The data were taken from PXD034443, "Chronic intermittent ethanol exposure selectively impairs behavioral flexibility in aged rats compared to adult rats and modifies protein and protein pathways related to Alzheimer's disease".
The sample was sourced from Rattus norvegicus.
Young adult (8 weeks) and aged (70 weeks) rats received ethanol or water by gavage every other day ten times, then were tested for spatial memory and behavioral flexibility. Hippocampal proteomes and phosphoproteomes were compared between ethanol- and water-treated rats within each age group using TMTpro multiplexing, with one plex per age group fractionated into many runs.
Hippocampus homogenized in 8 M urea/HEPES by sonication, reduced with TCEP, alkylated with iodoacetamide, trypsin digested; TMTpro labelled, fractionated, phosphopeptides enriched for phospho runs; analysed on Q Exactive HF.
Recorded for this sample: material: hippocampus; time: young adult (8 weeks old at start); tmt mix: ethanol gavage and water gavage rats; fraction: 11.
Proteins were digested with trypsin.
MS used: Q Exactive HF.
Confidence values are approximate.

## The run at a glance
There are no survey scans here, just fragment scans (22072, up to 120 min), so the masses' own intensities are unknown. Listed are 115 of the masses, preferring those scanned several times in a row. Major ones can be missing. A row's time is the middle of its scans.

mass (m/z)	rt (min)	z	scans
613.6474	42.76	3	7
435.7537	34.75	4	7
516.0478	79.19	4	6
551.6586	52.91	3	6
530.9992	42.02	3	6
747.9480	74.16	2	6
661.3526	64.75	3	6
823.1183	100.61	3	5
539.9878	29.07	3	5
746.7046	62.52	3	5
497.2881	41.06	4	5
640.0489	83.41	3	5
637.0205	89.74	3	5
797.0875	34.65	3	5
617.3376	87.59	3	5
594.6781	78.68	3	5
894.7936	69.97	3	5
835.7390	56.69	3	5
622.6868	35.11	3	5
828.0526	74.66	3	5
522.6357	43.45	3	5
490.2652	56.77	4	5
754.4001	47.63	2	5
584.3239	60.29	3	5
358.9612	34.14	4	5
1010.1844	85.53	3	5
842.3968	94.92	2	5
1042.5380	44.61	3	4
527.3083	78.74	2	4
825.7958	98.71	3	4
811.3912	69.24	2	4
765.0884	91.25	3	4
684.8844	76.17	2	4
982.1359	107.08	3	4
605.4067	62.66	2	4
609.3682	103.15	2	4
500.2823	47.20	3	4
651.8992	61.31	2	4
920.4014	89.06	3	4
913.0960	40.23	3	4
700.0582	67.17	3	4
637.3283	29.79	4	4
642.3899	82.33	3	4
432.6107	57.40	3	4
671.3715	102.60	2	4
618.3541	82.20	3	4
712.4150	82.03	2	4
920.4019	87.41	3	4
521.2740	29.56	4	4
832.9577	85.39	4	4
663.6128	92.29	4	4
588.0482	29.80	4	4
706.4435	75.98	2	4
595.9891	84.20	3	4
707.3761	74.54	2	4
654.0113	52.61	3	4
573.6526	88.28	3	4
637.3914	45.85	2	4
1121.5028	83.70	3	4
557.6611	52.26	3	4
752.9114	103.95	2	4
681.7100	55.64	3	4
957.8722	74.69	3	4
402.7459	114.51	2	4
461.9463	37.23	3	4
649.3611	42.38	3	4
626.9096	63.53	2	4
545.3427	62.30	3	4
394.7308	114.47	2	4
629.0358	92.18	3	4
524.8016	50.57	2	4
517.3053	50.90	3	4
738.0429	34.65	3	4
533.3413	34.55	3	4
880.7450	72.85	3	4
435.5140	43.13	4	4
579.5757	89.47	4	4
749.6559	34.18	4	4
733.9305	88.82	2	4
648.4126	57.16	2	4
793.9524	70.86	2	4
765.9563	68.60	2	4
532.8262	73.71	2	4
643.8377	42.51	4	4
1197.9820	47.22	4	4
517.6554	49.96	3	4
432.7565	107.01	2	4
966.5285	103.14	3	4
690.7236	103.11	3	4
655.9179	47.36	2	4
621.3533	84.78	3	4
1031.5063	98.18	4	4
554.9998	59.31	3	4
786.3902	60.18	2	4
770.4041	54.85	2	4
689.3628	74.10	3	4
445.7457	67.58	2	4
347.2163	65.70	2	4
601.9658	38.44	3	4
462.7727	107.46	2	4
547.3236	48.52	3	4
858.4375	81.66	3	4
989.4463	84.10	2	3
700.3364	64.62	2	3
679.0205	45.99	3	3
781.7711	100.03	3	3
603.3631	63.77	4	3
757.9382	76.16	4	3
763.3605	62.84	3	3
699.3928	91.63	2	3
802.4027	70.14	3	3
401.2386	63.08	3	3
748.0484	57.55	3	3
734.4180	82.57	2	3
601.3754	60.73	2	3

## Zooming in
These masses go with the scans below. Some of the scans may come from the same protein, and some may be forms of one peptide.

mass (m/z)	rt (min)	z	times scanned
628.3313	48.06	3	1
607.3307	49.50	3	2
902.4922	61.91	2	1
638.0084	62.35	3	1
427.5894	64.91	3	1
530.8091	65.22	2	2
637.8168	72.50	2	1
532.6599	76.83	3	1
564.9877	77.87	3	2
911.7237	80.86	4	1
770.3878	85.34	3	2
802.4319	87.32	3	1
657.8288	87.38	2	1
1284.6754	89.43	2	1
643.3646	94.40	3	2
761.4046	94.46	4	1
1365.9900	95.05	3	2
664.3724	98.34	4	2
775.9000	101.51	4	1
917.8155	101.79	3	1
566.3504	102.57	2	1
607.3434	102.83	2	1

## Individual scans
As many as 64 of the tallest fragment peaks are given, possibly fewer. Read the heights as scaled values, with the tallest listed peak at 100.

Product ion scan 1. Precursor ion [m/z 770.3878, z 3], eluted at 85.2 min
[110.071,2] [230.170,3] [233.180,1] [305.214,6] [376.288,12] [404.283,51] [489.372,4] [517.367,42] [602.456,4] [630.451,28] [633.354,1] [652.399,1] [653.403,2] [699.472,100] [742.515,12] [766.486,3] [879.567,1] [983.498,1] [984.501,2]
Possible peptides:
* (tmtpro)-AQEHIFGMVLMNDWSAR (confidence 60%)
* none of these (confidence 40%)
Peak assignments: cleaved tag at 305.214, Imm-H at 110.071, b3 at 633.354

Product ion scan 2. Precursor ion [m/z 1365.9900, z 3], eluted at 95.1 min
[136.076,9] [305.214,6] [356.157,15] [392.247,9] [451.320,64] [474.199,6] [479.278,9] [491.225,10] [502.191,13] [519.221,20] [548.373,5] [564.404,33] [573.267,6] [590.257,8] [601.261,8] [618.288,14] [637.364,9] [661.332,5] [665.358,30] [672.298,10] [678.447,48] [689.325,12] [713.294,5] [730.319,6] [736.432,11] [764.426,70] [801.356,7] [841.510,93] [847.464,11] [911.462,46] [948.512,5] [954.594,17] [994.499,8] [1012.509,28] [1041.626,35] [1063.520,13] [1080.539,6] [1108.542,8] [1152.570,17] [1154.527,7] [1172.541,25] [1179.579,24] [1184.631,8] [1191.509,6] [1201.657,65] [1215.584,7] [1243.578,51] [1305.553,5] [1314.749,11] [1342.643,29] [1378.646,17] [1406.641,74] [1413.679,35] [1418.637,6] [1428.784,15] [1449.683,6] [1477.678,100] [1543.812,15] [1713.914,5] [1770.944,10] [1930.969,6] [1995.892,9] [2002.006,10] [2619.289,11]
Possible peptides:
* (tmtpro)-SSWVM(ox)TC(cam)AYAPSGNYVAC(cam)GGLDNIC(cam)SIYNLK(tmtpro) (confidence 99%)
Peak assignments: b10 at 1477.678, y4 at 841.510, b9 at 1406.641, b4 at 764.426, y7 at 1201.657, y1 at 451.320, b8 at 1243.578, y3 at 678.447, b5 at 911.462, b10-CH4SO at 1413.679, y6 at 1041.626, y2 at 564.404, b3 at 665.358, b9-CH4SO at 1342.643, b6 at 1012.509, b7 at 1172.541, b8-CH4SO at 1179.579, int. PSGNY at 519.221, y5 at 954.594, a9 at 1378.646, y9 at 1428.784, y10 at 1543.812, int. PSGN at 356.157, int. PSGNYV at 618.288, y8 at 1314.749, a4 at 736.432, y21 at 2619.289, b5-CH4SO at 847.464, y13 at 1770.944, y15 at 2002.006, Imm-Y at 136.076, a3 at 637.364, b2 at 479.278, b1 at 392.247, b15 at 1995.892, b6-H2O at 994.499, b7-CH4SO at 1108.542, y7-NH3 at 1184.631, b7-H2O at 1154.527, a8 at 1215.584, y14 at 1930.969, cleaved tag at 305.214, a10 at 1449.683, b6-CH4SO at 948.512, y12 at 1713.914

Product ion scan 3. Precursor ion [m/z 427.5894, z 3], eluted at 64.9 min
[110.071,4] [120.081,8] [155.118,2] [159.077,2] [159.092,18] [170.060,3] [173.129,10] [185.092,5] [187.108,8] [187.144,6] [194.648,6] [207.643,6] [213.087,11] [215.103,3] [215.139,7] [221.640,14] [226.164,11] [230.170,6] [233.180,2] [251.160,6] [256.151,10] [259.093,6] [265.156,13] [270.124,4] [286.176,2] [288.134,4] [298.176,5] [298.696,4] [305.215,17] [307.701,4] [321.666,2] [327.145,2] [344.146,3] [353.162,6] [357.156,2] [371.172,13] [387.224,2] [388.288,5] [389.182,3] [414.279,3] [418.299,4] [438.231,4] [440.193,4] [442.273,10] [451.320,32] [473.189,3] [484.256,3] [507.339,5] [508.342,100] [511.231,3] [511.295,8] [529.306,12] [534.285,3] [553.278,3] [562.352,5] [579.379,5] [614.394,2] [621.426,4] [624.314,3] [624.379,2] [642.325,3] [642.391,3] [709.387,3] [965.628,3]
Possible peptides:
* WTTLASIGK(tmtpro) (confidence 98%)
Peak assignments: y2 at 508.342, y1 at 451.320, Imm-W at 159.092, cleaved tag at 305.215, b3-H2O at 371.172, y1++ at 226.164, int. TL at 215.139, int. TL-CO at 187.144, b2-H2O at 270.124, y3 at 621.426, b2 at 288.134, b6-H2O at 642.325, b4-H2O at 484.256, b3 at 389.182, int. AS at 159.077, int. TTLA at 387.224, int. TLA at 286.176

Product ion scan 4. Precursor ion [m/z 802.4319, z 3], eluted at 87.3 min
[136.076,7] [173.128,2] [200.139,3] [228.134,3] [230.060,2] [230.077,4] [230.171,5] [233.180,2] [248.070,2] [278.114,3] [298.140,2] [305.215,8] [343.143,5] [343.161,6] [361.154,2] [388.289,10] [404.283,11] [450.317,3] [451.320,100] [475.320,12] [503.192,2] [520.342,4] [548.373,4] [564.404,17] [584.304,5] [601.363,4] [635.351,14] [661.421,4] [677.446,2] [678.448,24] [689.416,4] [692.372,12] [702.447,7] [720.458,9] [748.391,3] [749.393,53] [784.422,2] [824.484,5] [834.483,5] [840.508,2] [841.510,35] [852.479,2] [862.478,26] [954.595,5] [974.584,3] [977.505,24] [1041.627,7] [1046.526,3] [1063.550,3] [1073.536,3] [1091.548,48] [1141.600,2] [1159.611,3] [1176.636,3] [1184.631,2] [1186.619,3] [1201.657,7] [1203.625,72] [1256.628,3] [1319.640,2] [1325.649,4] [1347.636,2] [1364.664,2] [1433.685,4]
Against scan 2, the neutral mass is about 1690.67 Da lighter. Shared peaks include that scan's y1, y2, y3, y4, y5, y6 and y7.
Possible peptides:
* (tmtpro)-VAC(cam)GGLDNIC(cam)SIYNLK(tmtpro) (confidence 99%)
Peak assignments: y1 at 451.320, b5 at 749.393, b8 at 1091.548, y4 at 841.510, b6 at 862.478, b7 at 977.505, y3 at 678.448, y2 at 564.404, b3 at 635.351, b4 at 692.372, b2 at 475.320, b1 at 404.283, cleaved tag at 305.215, y7 at 1201.657, Imm-Y at 136.076, y6 at 1041.627, int. LDN at 343.161, y4-NH3 at 824.484, int. IC(cam)S-H2O at 343.143, a6 at 834.483, y5 at 954.595, b11-H2O at 1433.685, int. DN at 230.077, y3-NH3 at 661.421, int. NI-CO at 200.139, b9-H2O at 1186.619, int. YN at 278.114, a8 at 1063.550, b8-H2O at 1073.536, int. NI at 228.134, int. C(cam)S-H2O at 230.060, int. IC(cam)S at 361.154, int. DNIC(cam) at 503.192, y7-NH3 at 1184.631, int. C(cam)S at 248.070, b10 at 1364.664, b10-NH3 at 1347.636

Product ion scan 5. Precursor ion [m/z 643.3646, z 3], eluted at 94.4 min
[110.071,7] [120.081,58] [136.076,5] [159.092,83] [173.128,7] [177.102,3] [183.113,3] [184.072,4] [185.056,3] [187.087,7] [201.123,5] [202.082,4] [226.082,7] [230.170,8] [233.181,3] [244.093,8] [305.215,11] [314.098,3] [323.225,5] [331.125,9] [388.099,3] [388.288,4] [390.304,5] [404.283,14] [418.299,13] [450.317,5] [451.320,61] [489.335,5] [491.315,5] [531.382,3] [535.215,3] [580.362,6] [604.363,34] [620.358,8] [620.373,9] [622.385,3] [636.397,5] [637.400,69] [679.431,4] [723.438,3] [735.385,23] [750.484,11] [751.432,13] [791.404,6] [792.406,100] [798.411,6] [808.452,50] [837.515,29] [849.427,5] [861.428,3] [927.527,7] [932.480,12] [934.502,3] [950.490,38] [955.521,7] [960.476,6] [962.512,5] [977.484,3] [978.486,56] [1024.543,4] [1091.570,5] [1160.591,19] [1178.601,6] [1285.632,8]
Possible peptides:
* (tmtpro)-VSEDGWISLWK(tmtpro) (confidence 99%)
Peak assignments: b5 at 792.406, Imm-W at 159.092, y2 at 637.400, y1 at 451.320, b6 at 978.486, a6 at 950.490, y4 at 837.515, b4 at 735.385, b8-H2O at 1160.591, b1 at 404.283, cleaved tag at 305.215, y3 at 750.484, y2-NH3 at 620.373, b3 at 620.358, int. IS-CO at 173.128, b6-H2O at 960.476, b8 at 1178.601, b7 at 1091.570, b2 at 491.315, int. IS at 201.123, int. IS-H2O at 183.113

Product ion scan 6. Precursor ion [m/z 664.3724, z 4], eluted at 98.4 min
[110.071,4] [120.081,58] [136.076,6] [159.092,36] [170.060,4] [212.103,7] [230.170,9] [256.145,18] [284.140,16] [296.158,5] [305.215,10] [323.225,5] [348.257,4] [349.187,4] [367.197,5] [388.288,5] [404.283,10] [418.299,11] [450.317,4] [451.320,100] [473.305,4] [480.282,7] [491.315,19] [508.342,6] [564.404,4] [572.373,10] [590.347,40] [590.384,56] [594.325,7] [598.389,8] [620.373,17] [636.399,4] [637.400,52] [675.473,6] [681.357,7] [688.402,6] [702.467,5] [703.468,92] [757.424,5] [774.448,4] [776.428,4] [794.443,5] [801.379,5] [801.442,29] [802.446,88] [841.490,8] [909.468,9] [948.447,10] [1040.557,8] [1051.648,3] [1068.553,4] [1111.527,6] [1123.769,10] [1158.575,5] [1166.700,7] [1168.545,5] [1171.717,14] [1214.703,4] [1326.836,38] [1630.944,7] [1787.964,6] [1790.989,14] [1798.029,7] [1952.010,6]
Possible peptides:
* (tmtpro)-VSVIPPTALNSIDSDGFWK(tmtpro) (confidence 90%)
Peak assignments: y1 at 451.320, b4 at 703.468, Imm-F at 120.081, b3 at 590.384, y2 at 637.400, Imm-W at 159.092, b2 at 491.315, y2-NH3 at 620.373, cleaved tag at 305.215, b3-H2O at 572.373, b1 at 404.283, y4 at 841.490, int. PPTAL at 480.282, int. PPTALN at 594.325, y15 at 1952.010, a4 at 675.473, int. PPT at 296.158, int. PPTA at 367.197, y7 at 1158.575, b2-H2O at 473.305, b8-H2O at 1051.648

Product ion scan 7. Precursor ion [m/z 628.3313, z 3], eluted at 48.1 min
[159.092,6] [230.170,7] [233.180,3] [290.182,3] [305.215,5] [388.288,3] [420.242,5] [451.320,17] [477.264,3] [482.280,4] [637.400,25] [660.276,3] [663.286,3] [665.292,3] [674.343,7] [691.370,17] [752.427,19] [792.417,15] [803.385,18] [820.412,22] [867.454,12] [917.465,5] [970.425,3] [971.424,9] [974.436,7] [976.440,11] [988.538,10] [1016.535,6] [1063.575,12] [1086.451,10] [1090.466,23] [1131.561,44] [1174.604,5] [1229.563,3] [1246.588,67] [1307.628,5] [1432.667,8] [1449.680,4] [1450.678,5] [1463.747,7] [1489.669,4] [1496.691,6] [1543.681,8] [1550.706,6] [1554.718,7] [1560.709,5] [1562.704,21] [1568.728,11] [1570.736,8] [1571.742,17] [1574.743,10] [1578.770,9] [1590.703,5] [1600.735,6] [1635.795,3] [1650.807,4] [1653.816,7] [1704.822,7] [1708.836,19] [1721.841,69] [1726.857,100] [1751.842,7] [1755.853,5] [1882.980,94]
Possible peptides:
* (tmtpro)-DRDEPVDDWK(tmtpro) (confidence 99%)
Peak assignments: parent at 1882.980, b8 at 1246.588, b7 at 1131.561, y2 at 637.400, b4 at 820.412, y3 at 752.427, b4-NH3 at 803.385, y1 at 451.320, b3 at 691.370, a4 at 792.417, y6 at 1063.575, y4 at 867.454, a6 at 988.538, b9 at 1432.667, y9 at 1463.747, b3-NH3 at 674.343, b6 at 1016.535, Imm-W at 159.092, b1 at 420.242, cleaved tag at 305.215, y7-H2O at 1174.604, b5 at 917.465, b8-NH3 at 1229.563

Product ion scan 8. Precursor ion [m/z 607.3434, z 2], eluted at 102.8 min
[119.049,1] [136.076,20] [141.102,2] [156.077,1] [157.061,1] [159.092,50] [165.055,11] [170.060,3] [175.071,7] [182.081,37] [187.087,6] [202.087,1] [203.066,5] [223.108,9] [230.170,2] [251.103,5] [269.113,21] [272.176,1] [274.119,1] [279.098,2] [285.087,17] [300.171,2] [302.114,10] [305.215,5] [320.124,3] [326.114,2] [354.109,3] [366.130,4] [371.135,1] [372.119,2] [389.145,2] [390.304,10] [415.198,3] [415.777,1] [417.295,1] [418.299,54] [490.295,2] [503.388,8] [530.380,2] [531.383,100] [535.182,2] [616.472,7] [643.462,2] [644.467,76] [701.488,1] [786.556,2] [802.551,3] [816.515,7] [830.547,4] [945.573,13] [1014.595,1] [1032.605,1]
Possible peptides:
* (tmtpro)-LIIWDSY (confidence 99%)
Peak assignments: b2 at 531.383, b3 at 644.467, b1 at 418.299, Imm-W at 159.092, y1 at 182.081, y2 at 269.113, Imm-Y at 136.076, b5 at 945.573, int. WD at 302.114, a1 at 390.304, a2 at 503.388, a3 at 616.472, int. DS-CO at 175.071, int. DS at 203.066, y2-H2O at 251.103, cleaved tag at 305.215, y3-H2O at 366.130, b4 at 830.547, a4 at 802.551, int. IWD at 415.198, int. IW at 300.171, int. WDS at 389.145, int. IW-CO at 272.176, b6-H2O at 1014.595, b6 at 1032.605, int. WD-CO at 274.119, int. WDS-H2O at 371.135

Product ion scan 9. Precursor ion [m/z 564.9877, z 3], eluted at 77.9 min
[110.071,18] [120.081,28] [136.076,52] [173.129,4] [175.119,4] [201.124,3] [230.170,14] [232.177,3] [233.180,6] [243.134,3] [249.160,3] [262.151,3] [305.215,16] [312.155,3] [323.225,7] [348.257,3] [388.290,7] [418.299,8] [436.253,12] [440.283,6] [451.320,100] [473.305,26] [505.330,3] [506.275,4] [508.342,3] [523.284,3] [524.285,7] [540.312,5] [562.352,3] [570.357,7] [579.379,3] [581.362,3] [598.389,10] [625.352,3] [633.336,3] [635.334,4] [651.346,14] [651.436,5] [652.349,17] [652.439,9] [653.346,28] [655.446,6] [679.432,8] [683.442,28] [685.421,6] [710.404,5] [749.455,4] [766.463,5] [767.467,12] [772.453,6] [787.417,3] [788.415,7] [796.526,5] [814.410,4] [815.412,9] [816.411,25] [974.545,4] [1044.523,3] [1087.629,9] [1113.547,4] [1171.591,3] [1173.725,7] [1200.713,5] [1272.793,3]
Possible peptides:
* (tmtpro)-MSQYLDSLK(tmtpro) (confidence 99%)
Peak assignments: y1 at 451.320, Imm-Y at 136.076, cleaved tag at 305.215, b3 at 651.346, b1 at 436.253, y3 at 651.436, y4 at 766.463, b4 at 814.410, b3-H2O at 633.336, b2 at 523.284

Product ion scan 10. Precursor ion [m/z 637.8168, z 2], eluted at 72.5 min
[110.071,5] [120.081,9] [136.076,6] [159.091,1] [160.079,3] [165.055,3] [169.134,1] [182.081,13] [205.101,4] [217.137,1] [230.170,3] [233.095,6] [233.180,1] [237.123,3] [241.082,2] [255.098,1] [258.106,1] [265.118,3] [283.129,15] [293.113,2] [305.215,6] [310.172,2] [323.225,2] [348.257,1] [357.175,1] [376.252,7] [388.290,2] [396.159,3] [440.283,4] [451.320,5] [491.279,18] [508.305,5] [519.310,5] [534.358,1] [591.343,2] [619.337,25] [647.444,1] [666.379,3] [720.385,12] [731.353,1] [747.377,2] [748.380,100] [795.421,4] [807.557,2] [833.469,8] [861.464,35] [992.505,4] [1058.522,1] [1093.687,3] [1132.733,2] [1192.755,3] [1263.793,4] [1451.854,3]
Possible peptides:
* (tmtpro)-ADQELMTY (confidence 99%)
Peak assignments: b4 at 748.380, b5 at 861.464, b3 at 619.337, b2 at 491.279, y2 at 283.129, y1 at 182.081, a4 at 720.385, a5 at 833.469, b1 at 376.252, Imm-Y at 136.076, int. MT at 233.095, cleaved tag at 305.215, int. MT-CO at 205.101, b6 at 992.505, y3-H2O at 396.159, y2-H2O at 265.118, a3 at 591.343, b4-NH3 at 731.353, a1 at 348.257, int. QE at 258.106

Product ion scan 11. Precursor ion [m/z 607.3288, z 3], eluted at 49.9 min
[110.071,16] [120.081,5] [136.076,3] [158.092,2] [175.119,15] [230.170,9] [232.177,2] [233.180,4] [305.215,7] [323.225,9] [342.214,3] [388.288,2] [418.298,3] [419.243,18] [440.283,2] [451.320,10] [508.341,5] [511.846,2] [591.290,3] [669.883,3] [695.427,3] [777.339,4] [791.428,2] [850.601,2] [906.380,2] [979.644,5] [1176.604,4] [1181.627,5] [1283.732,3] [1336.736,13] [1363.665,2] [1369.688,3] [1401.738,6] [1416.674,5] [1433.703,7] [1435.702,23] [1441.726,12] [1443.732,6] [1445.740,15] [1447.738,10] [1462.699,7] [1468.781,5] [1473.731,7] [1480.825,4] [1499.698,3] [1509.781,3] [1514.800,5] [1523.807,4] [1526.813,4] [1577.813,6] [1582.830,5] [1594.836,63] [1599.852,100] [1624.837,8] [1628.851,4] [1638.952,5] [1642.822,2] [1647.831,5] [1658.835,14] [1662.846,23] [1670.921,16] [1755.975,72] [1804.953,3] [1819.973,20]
Possible peptides:
* (tmtpro)-LK(tmtpro)EC(cam)M(ox)DMLR (confidence 90%)
Peak assignments: parent at 1819.973, y3 at 419.243, y1 at 175.119, cleaved tag at 305.215, b6 at 1401.738, b7-CH4SO at 1468.781, b3 at 979.644, y6-CH4SO at 777.339, b1 at 418.298, b2 at 850.601, y7-CH4SO at 906.380, y1-NH3 at 158.092

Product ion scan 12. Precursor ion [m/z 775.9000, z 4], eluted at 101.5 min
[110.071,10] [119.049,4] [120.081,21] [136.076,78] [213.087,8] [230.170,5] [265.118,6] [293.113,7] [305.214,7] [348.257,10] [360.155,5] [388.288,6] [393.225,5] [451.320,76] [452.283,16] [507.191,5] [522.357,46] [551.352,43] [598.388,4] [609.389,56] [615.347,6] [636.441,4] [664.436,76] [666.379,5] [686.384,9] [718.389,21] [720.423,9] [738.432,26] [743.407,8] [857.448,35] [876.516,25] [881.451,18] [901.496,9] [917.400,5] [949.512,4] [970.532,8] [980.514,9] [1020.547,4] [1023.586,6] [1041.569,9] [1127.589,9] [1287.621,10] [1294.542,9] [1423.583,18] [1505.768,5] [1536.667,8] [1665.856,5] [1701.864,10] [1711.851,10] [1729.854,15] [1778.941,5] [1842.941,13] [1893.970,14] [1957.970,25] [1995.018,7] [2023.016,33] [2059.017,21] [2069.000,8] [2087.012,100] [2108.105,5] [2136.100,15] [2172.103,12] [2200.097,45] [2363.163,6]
Possible peptides:
* (tmtpro)-FVIPDFM(ox)SFTSHIDELYESAK(tmtpro) (confidence 99%)
Peak assignments: b15 at 2087.012, Imm-Y at 136.076, b3 at 664.436, y1 at 451.320, y3 at 609.389, y2 at 522.357, b16 at 2200.097, b2 at 551.352, b15-CH4SO at 2023.016, y4 at 738.432, b5 at 876.516, b14 at 1957.970, Imm-F at 120.081, a15 at 2059.017, b1 at 452.283, b16-CH4SO at 2136.100, b12 at 1729.854, b14-CH4SO at 1893.970, b13 at 1842.941, a16 at 2172.103, Imm-H at 110.071, b12-H2O at 1711.851, a12 at 1701.864, y4-H2O at 720.423, y5 at 901.496, b15-H2O at 2069.000, int. PD at 213.087, int. YE at 293.113, cleaved tag at 305.214, b17 at 2363.163, int. YE-CO at 265.118, b6 at 1023.586, b12-CH4SO at 1665.856, b13-CH4SO at 1778.941, int. PDFM(ox) at 507.191, b10 at 1505.768, int. PDF at 360.155, a3 at 636.441

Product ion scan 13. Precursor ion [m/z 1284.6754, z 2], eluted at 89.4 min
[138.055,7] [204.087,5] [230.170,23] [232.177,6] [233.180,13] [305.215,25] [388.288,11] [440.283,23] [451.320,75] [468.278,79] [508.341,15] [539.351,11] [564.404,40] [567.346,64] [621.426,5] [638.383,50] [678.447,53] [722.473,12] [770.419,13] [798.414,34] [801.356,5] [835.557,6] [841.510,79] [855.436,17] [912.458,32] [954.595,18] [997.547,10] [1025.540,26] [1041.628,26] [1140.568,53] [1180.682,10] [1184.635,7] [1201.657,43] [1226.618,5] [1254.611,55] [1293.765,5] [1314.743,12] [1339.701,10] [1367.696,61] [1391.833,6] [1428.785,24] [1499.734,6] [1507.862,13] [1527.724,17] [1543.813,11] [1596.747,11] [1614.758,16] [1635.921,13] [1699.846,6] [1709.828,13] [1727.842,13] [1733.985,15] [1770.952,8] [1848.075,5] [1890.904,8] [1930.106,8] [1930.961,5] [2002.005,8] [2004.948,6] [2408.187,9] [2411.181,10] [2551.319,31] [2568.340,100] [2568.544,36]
Compared with scan 4, this peptide measures about 163.06 Da heavier. Shared peaks include that scan's y1, y2, y3, y4, y5, y6 and y7. Moved by the same mass: scan 4's b1 to 567.346 (b2 here), b2 to 638.383 (b3 here), b3 to 798.414 (b4 here), b4 to 855.436 (b5 here), b5 to 912.458 (b6 here).
Possible peptides:
* (tmtpro)-YVAC(cam)GGLDNIC(cam)SIYNLK(tmtpro) (confidence 99%)
Peak assignments: parent at 2568.340, b1 at 468.278, y4 at 841.510, y1 at 451.320, b2 at 567.346, b10 at 1367.696, b9 at 1254.611, b8 at 1140.568, y3 at 678.447, b3 at 638.383, y7 at 1201.657, y2 at 564.404, b4 at 798.414, b6 at 912.458, y6 at 1041.628, b7 at 1025.540, cleaved tag at 305.215, y9 at 1428.785, a1 at 440.283, y5 at 954.595, b11 at 1527.724, b5 at 855.436, b12 at 1614.758, b13 at 1727.842, a4 at 770.419, b13-H2O at 1709.828, y8 at 1314.743, a2 at 539.351, b12-H2O at 1596.747, y10 at 1543.813, a10 at 1339.701, a7 at 997.547, b14 at 1890.904, y13 at 1770.952, y15 at 2002.005, y7-NH3 at 1184.635, b15 at 2004.948, a11 at 1499.734, a13 at 1699.846, y14 at 1930.961, a9 at 1226.618

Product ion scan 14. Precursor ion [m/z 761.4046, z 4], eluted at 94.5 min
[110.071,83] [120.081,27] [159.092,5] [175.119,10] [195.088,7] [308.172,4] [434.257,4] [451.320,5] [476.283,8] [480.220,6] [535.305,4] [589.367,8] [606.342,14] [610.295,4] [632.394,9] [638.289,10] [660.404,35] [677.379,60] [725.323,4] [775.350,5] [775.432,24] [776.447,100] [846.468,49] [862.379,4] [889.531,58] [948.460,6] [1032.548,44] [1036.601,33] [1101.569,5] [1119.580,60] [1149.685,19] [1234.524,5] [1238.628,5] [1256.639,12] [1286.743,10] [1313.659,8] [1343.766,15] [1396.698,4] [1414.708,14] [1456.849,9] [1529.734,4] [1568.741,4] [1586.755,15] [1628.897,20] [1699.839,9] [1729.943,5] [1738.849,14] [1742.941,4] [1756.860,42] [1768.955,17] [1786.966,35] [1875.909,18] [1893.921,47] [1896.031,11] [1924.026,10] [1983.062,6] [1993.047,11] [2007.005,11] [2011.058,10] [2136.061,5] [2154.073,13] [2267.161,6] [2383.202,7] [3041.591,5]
Possible peptides:
* (tmtpro)-ETAAVIFLHGLGDTGHSWADALSTIR (confidence 99%)
Peak assignments: b5 at 776.447, Imm-H at 110.071, y10 at 1119.580, b4 at 677.379, b6 at 889.531, y8 at 846.468, y18 at 1893.921, y9 at 1032.548, y17 at 1756.860, b15 at 1786.966, y6 at 660.404, b7 at 1036.601, Imm-F at 120.081, y7 at 775.432, b13 at 1628.897, b8 at 1149.685, y18-H2O at 1875.909, b15-H2O at 1768.955, y15 at 1586.755, b10 at 1343.766, y13 at 1414.708, b3 at 606.342, y17-H2O at 1738.849, y20 at 2154.073, y11 at 1256.639, a16 at 1896.031, y19 at 2007.005, b17-H2O at 1993.047, b16 at 1924.026, b9 at 1286.743, b17 at 2011.058, y1 at 175.119, y16 at 1699.839, b11 at 1456.849, y4 at 476.283, y12 at 1313.659, y5 at 589.367, b20 at 2383.202, int. HG at 195.088, y21 at 2267.161, a17 at 1983.062, y11-H2O at 1238.628, b14 at 1729.943, y10-H2O at 1101.569, Imm-W at 159.092, y20-H2O at 2136.061, y15-H2O at 1568.741, b1 at 434.257, y13-H2O at 1396.698, int. LHG at 308.172, b2 at 535.305, y14 at 1529.734

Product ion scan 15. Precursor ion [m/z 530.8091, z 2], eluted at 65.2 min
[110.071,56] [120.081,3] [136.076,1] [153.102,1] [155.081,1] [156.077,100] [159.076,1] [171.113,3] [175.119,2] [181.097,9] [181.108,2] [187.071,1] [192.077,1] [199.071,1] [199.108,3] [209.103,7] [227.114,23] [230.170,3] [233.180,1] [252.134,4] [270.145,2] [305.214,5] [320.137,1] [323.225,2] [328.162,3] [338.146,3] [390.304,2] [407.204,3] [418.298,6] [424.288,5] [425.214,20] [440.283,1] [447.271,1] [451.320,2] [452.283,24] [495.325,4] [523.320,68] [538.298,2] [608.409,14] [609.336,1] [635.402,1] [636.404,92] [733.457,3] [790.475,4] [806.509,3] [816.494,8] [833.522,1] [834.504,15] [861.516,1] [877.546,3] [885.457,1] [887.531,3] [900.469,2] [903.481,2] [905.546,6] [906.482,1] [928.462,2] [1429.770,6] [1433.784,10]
Possible peptides:
* (tmtpro)-FALPTAH (confidence 99%)
Peak assignments: y1 at 156.077, b3 at 636.404, b2 at 523.320, Imm-H at 110.071, b1 at 452.283, y2 at 227.114, y4 at 425.214, b5 at 834.504, a3 at 608.409, int. PT-H2O at 181.097, b5-H2O at 816.494, y2-H2O at 209.103, b6 at 905.546, cleaved tag at 305.214, a1 at 424.288, a2 at 495.325, int. PTA-H2O at 252.134, y3 at 328.162, b6-H2O at 887.531, a5 at 806.509, a6 at 877.546, int. PT-CO at 171.113, y4-H2O at 407.204, Imm-F at 120.081, b4 at 733.457, int. PT at 199.108, y5 at 538.298, int. PTA at 270.145, y6 at 609.336

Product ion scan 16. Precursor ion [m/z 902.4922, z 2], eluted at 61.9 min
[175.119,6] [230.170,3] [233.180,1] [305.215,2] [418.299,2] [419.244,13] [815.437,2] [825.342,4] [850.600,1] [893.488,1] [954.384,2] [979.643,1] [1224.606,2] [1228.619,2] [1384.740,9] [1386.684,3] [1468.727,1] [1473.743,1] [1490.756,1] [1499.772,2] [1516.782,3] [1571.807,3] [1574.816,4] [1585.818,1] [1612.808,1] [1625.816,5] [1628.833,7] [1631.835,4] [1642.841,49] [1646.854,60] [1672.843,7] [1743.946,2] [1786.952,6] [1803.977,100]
Compared with scan 11, this peptide measures about 15.99 Da lighter. Recurring here: that scan's b1, b2, b3, y1 and y3.
Possible peptides:
* (tmtpro)-LK(tmtpro)EC(cam)MDMLR (confidence 90%)
Peak assignments: parent at 1803.977, y3 at 419.244, y1 at 175.119, y6 at 825.342, b7 at 1516.782, y8 at 1386.684, y7 at 954.384, b1 at 418.299, b8++ at 815.437, cleaved tag at 305.215, b2 at 850.600, parent-H2O++ at 893.488, b3 at 979.643

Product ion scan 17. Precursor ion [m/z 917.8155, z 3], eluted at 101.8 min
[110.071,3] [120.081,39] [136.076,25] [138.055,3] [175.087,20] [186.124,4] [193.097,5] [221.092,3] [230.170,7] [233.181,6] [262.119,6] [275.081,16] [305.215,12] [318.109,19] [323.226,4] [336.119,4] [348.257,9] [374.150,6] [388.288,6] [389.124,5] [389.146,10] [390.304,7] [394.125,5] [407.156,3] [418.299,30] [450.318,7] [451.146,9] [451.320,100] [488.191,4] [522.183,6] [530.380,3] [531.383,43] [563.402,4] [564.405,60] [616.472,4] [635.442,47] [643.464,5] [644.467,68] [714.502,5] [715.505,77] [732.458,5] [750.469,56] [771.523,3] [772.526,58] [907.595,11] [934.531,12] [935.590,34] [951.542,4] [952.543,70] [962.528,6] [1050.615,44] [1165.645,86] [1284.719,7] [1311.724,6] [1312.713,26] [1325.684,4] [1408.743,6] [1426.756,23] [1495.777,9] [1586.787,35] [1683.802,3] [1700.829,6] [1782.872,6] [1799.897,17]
Possible peptides:
* (tmtpro)-LLLAGYDDFNC(cam)NVW(ox)DALK(tmtpro) (confidence 90%)
Peak assignments: y1 at 451.320, b8 at 1165.645, b4 at 715.505, y5 at 952.543, b3 at 644.467, y2 at 564.405, b5 at 772.526, y4 at 750.469, y3 at 635.442, b7 at 1050.615, b2 at 531.383, Imm-F at 120.081, b11 at 1586.787, b6 at 935.590, b1 at 418.299, b9 at 1312.713, Imm-Y at 136.076, b10 at 1426.756, int. W(ox)D at 318.109, b13 at 1799.897, int. NC(cam) at 275.081, y5-H2O at 934.531, cleaved tag at 305.215, a6 at 907.595, int. W(ox)DA at 389.146, int. GYDD at 451.146, a9 at 1284.719, a1 at 390.304, int. C(cam)NV at 374.150, b12 at 1700.829, b10-H2O at 1408.743, b13-NH3 at 1782.872, int. FN at 262.119, int. YDD at 394.125, y4-H2O at 732.458, int. GY-CO at 193.097, int. NC(cam)N at 389.124, int. GYD at 336.119, y8 at 1325.684, int. NC(cam)NV at 488.191, a3 at 616.472, b12-NH3 at 1683.802, int. GY at 221.092, int. AGYD at 407.156

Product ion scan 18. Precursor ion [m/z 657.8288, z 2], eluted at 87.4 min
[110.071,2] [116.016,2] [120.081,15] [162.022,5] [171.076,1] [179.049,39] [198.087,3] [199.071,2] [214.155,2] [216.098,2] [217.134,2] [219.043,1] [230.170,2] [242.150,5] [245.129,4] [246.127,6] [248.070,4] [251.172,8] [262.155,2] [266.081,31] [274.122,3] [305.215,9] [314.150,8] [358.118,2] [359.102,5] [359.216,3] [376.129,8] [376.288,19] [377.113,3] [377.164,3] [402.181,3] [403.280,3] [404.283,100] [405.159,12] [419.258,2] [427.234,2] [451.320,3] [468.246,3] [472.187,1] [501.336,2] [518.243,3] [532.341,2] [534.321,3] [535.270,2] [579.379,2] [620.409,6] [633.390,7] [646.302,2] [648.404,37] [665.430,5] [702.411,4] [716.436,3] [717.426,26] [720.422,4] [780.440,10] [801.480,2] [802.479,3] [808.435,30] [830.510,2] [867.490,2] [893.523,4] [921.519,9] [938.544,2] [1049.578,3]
Possible peptides:
* (tmtpro)-VPFC(cam)LQSC(cam) (confidence 99%)
Peak assignments: b1 at 404.283, y1 at 179.049, b3 at 648.404, y2 at 266.081, b4 at 808.435, a1 at 376.288, Imm-F at 120.081, int. PFC(cam) at 405.159, a4 at 780.440, cleaved tag at 305.215, b5 at 921.519, y3-H2O at 376.129, a3 at 620.409, int. C(cam)L-CO at 246.127, int. LQ at 242.150, y2-H2O at 248.070, a5 at 893.523, int. PF at 245.129, int. QS-H2O at 198.087, int. C(cam)L at 274.122, int. PFC(cam)L at 518.243, b6 at 1049.578, int. C(cam)LQ at 402.181, y3-NH3 at 377.113, int. QS at 216.098, int. PF-CO at 217.134, b2 at 501.336, int. PFC(cam)LQ at 646.302, int. LQ-CO at 214.155

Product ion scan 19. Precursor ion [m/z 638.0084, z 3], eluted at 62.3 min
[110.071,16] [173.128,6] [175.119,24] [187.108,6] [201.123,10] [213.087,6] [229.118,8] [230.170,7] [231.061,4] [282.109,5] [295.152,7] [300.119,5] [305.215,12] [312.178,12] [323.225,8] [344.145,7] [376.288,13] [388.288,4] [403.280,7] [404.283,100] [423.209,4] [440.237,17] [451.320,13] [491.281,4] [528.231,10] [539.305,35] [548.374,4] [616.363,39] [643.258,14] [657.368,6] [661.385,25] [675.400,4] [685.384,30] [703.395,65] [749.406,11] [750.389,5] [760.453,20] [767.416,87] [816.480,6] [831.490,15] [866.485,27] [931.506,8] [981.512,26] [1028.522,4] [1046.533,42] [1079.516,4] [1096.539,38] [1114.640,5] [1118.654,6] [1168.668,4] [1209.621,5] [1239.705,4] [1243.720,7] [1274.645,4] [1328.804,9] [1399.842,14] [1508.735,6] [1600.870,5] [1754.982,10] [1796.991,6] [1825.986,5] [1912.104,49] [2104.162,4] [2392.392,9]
Possible peptides:
* (tmtpro)-VPDSLDDVEVVQHR (confidence 99%)
Peak assignments: b1 at 404.283, y6 at 767.416, b4 at 703.395, b7 at 1046.533, b3 at 616.363, y9 at 1096.539, y4 at 539.305, b4-H2O at 685.384, y7 at 866.485, y8 at 981.512, y1 at 175.119, y3 at 440.237, Imm-H at 110.071, int. PDSLDD at 643.258, a1 at 376.288, y2 at 312.178, cleaved tag at 305.215, y6-H2O at 749.406, int. PDSLD at 528.231, int. SL at 201.123, b6 at 931.506, int. LD at 229.118, y2-NH3 at 295.152, int. LDD at 344.145, b5 at 816.480, int. PD at 213.087, int. SL-CO at 173.128, y13 at 1508.735, int. PDS-H2O at 282.109, int. PDS at 300.119, y6-NH3 at 750.389, y10 at 1209.621, b9 at 1274.645, b7-H2O at 1028.522, y3-NH3 at 423.209, a4 at 675.400, int. DD at 231.061, y9-NH3 at 1079.516

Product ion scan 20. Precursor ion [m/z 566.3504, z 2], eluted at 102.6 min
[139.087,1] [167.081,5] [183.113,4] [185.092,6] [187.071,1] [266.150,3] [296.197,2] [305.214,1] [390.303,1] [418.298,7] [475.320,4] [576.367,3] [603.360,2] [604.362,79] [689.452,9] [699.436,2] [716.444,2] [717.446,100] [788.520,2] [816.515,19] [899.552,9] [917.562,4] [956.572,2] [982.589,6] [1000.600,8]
Possible peptides: no reliable match

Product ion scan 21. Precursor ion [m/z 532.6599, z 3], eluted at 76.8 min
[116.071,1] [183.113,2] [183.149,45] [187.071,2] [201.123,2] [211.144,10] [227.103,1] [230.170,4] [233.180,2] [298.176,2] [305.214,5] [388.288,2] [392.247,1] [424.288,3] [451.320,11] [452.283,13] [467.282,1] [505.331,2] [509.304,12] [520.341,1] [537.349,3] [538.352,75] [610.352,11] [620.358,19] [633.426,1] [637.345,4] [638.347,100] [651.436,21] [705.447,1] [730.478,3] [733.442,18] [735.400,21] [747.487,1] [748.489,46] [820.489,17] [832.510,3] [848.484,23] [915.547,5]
Possible peptides:
* (tmtpro)-FGEPIPISK(tmtpro) (confidence 99%)
Peak assignments: b3 at 638.347, y2 at 538.352, y4 at 748.489, int. PI-CO at 183.149, b5 at 848.484, b4 at 735.400, y3 at 651.436, a5 at 820.489, b1 at 452.283, b2 at 509.304, y1 at 451.320, a3 at 610.352, int. PI at 211.144, cleaved tag at 305.214, a1 at 424.288, y4-H2O at 730.478, int. GE at 187.071, int. PIS at 298.176, int. IS-H2O at 183.113, int. IS at 201.123, y2-H2O at 520.341, int. EP at 227.103, y3-H2O at 633.426

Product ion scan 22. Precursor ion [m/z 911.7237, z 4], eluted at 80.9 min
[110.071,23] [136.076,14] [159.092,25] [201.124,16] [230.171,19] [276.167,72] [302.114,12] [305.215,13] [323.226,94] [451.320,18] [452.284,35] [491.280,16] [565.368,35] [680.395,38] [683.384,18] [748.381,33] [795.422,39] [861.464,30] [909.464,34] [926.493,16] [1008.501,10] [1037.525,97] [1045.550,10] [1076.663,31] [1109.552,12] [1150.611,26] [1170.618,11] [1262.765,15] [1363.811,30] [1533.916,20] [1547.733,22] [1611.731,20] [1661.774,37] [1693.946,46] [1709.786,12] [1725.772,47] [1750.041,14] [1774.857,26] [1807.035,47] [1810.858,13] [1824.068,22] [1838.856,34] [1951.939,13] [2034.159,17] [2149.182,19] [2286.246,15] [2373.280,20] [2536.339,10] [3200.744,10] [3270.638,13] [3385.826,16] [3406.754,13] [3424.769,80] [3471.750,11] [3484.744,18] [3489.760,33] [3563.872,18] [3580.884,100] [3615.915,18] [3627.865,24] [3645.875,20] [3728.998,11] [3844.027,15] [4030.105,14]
Possible peptides:
* (tmtpro)-ADQELM(ox)TYSHDNIIC(cam)GITSVSFSK(tmtpro)SGR as its M+3 isotope (confidence 70%)
* none of these (confidence 30%)
Peak assignments: b12 at 1725.772, b12-CH4SO at 1661.774, b13 at 1838.856, b4 at 748.381, b5 at 861.464, b13-CH4SO at 1774.857, Imm-H at 110.071, b11-CH4SO at 1547.733, b11 at 1611.731, b2 at 491.280, Imm-Y at 136.076, cleaved tag at 305.215, a13 at 1810.858, b14 at 1951.939, b7 at 1109.552, b6 at 1008.501, b7-CH4SO at 1045.550

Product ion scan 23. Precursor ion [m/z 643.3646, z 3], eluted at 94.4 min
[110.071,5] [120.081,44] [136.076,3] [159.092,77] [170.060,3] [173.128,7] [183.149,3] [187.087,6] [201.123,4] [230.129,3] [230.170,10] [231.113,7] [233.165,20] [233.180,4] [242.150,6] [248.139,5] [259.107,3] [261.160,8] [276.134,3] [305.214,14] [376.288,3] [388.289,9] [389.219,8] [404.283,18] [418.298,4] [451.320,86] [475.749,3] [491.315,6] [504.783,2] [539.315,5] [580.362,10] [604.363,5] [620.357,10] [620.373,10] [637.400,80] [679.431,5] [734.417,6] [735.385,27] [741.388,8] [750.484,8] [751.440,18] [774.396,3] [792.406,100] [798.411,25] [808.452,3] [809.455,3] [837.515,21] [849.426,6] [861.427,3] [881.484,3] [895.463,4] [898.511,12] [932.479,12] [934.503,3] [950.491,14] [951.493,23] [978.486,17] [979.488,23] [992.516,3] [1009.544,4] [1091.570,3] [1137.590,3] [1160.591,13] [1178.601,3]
The same precursor as scan 5 and at about the same time. Recurring here: that scan's b5, b6, b7, b8, y1, y2, y3 and y4.
Possible peptides:
* (tmtpro)-VSEDGWISLWK(tmtpro) (confidence 99%)
Peak assignments: b5 at 792.406, y1 at 451.320, y2 at 637.400, Imm-W at 159.092, b4 at 735.385, y4 at 837.515, b1 at 404.283, b6 at 978.486, a6 at 950.491, cleaved tag at 305.214, b8-H2O at 1160.591, y2-NH3 at 620.373, b3 at 620.357, y3 at 750.484, int. IS-CO at 173.128, b2 at 491.315, int. IS at 201.123, b7 at 1091.570, b8 at 1178.601, a1 at 376.288, b5-H2O at 774.396

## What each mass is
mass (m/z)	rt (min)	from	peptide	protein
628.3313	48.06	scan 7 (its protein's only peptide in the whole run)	(tmtpro)-DRDEPVDDWK(tmtpro)	Fbxo6 (rests on one peptide)
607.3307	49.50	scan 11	(tmtpro)-LK(tmtpro)EC(cam)M(ox)DMLR	Gls
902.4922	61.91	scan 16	(tmtpro)-LK(tmtpro)EC(cam)MDMLR	Gls
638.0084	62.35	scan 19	(tmtpro)-VPDSLDDVEVVQHR	Sptbn4
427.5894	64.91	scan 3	WTTLASIGK(tmtpro)	Dgkd
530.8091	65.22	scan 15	(tmtpro)-FALPTAH	Cyb5r1
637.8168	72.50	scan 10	(tmtpro)-ADQELMTY	Gnb1
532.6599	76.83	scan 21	(tmtpro)-FGEPIPISK(tmtpro)	Fah
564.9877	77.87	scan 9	(tmtpro)-MSQYLDSLK(tmtpro)	Cyb5r1
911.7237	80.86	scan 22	(tmtpro)-ADQELM(ox)TYSHDNIIC(cam)GITSVSFSK(tmtpro)SGR as its M+3 isotope (uncertain)	Gnb1, if the peptide is right
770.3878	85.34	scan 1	(tmtpro)-AQEHIFGMVLMNDWSAR (uncertain)	Fah, if the peptide is right
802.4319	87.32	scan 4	(tmtpro)-VAC(cam)GGLDNIC(cam)SIYNLK(tmtpro)	Gnb1 (or a close relative)
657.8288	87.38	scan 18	(tmtpro)-VPFC(cam)LQSC(cam)	Gls
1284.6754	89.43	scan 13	(tmtpro)-YVAC(cam)GGLDNIC(cam)SIYNLK(tmtpro)	Gnb1 (or a close relative)
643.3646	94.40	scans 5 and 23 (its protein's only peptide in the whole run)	(tmtpro)-VSEDGWISLWK(tmtpro)	Slc25a40 (rests on one peptide)
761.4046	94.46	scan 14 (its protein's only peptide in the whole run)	(tmtpro)-ETAAVIFLHGLGDTGHSWADALSTIR	Lypla2 (rests on one peptide)
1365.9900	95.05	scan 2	(tmtpro)-SSWVM(ox)TC(cam)AYAPSGNYVAC(cam)GGLDNIC(cam)SIYNLK(tmtpro)	Gnb1 (or a close relative)
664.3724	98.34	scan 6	(tmtpro)-VSVIPPTALNSIDSDGFWK(tmtpro)	Dgkd
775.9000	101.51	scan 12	(tmtpro)-FVIPDFM(ox)SFTSHIDELYESAK(tmtpro)	Gls
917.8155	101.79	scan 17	(tmtpro)-LLLAGYDDFNC(cam)NVW(ox)DALK(tmtpro)	Gnb1
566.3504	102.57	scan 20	no label	-
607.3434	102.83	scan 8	(tmtpro)-LIIWDSY	Gnb1 (or a close relative)

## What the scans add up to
- Scans 2, 4, 8, 10, 13 and 17: 6 peptides of Guanine nucleotide-binding protein G(I)/G(S)/G(T) subunit beta-1 (Gnb1, P54311). These scans cover residues 79-85, 97-127, 257-264 and 284-301 of its 340 residues. 4 of the peptides could also come from a close relative. Scan 22 may belong here too.
- Scans 3 and 6: 2 peptides of Diacylglycerol kinase (Dgkd, A0ABK0M875). These scans cover residues 281-289 and 359-377 of its 1286 residues.
- Scans 9 and 15: 2 peptides of NADH-cytochrome b5 reductase 1 (Cyb5r1, Q5EB81). These scans cover residues 66-72 and 131-139 of its 305 residues.
- Scans 11, 12, 16 and 18: 3 peptides of Glutaminase kidney isoform, mitochondrial (Gls, P13264). These scans cover residues 180-188, 224-244 and 285-292 of its 674 residues.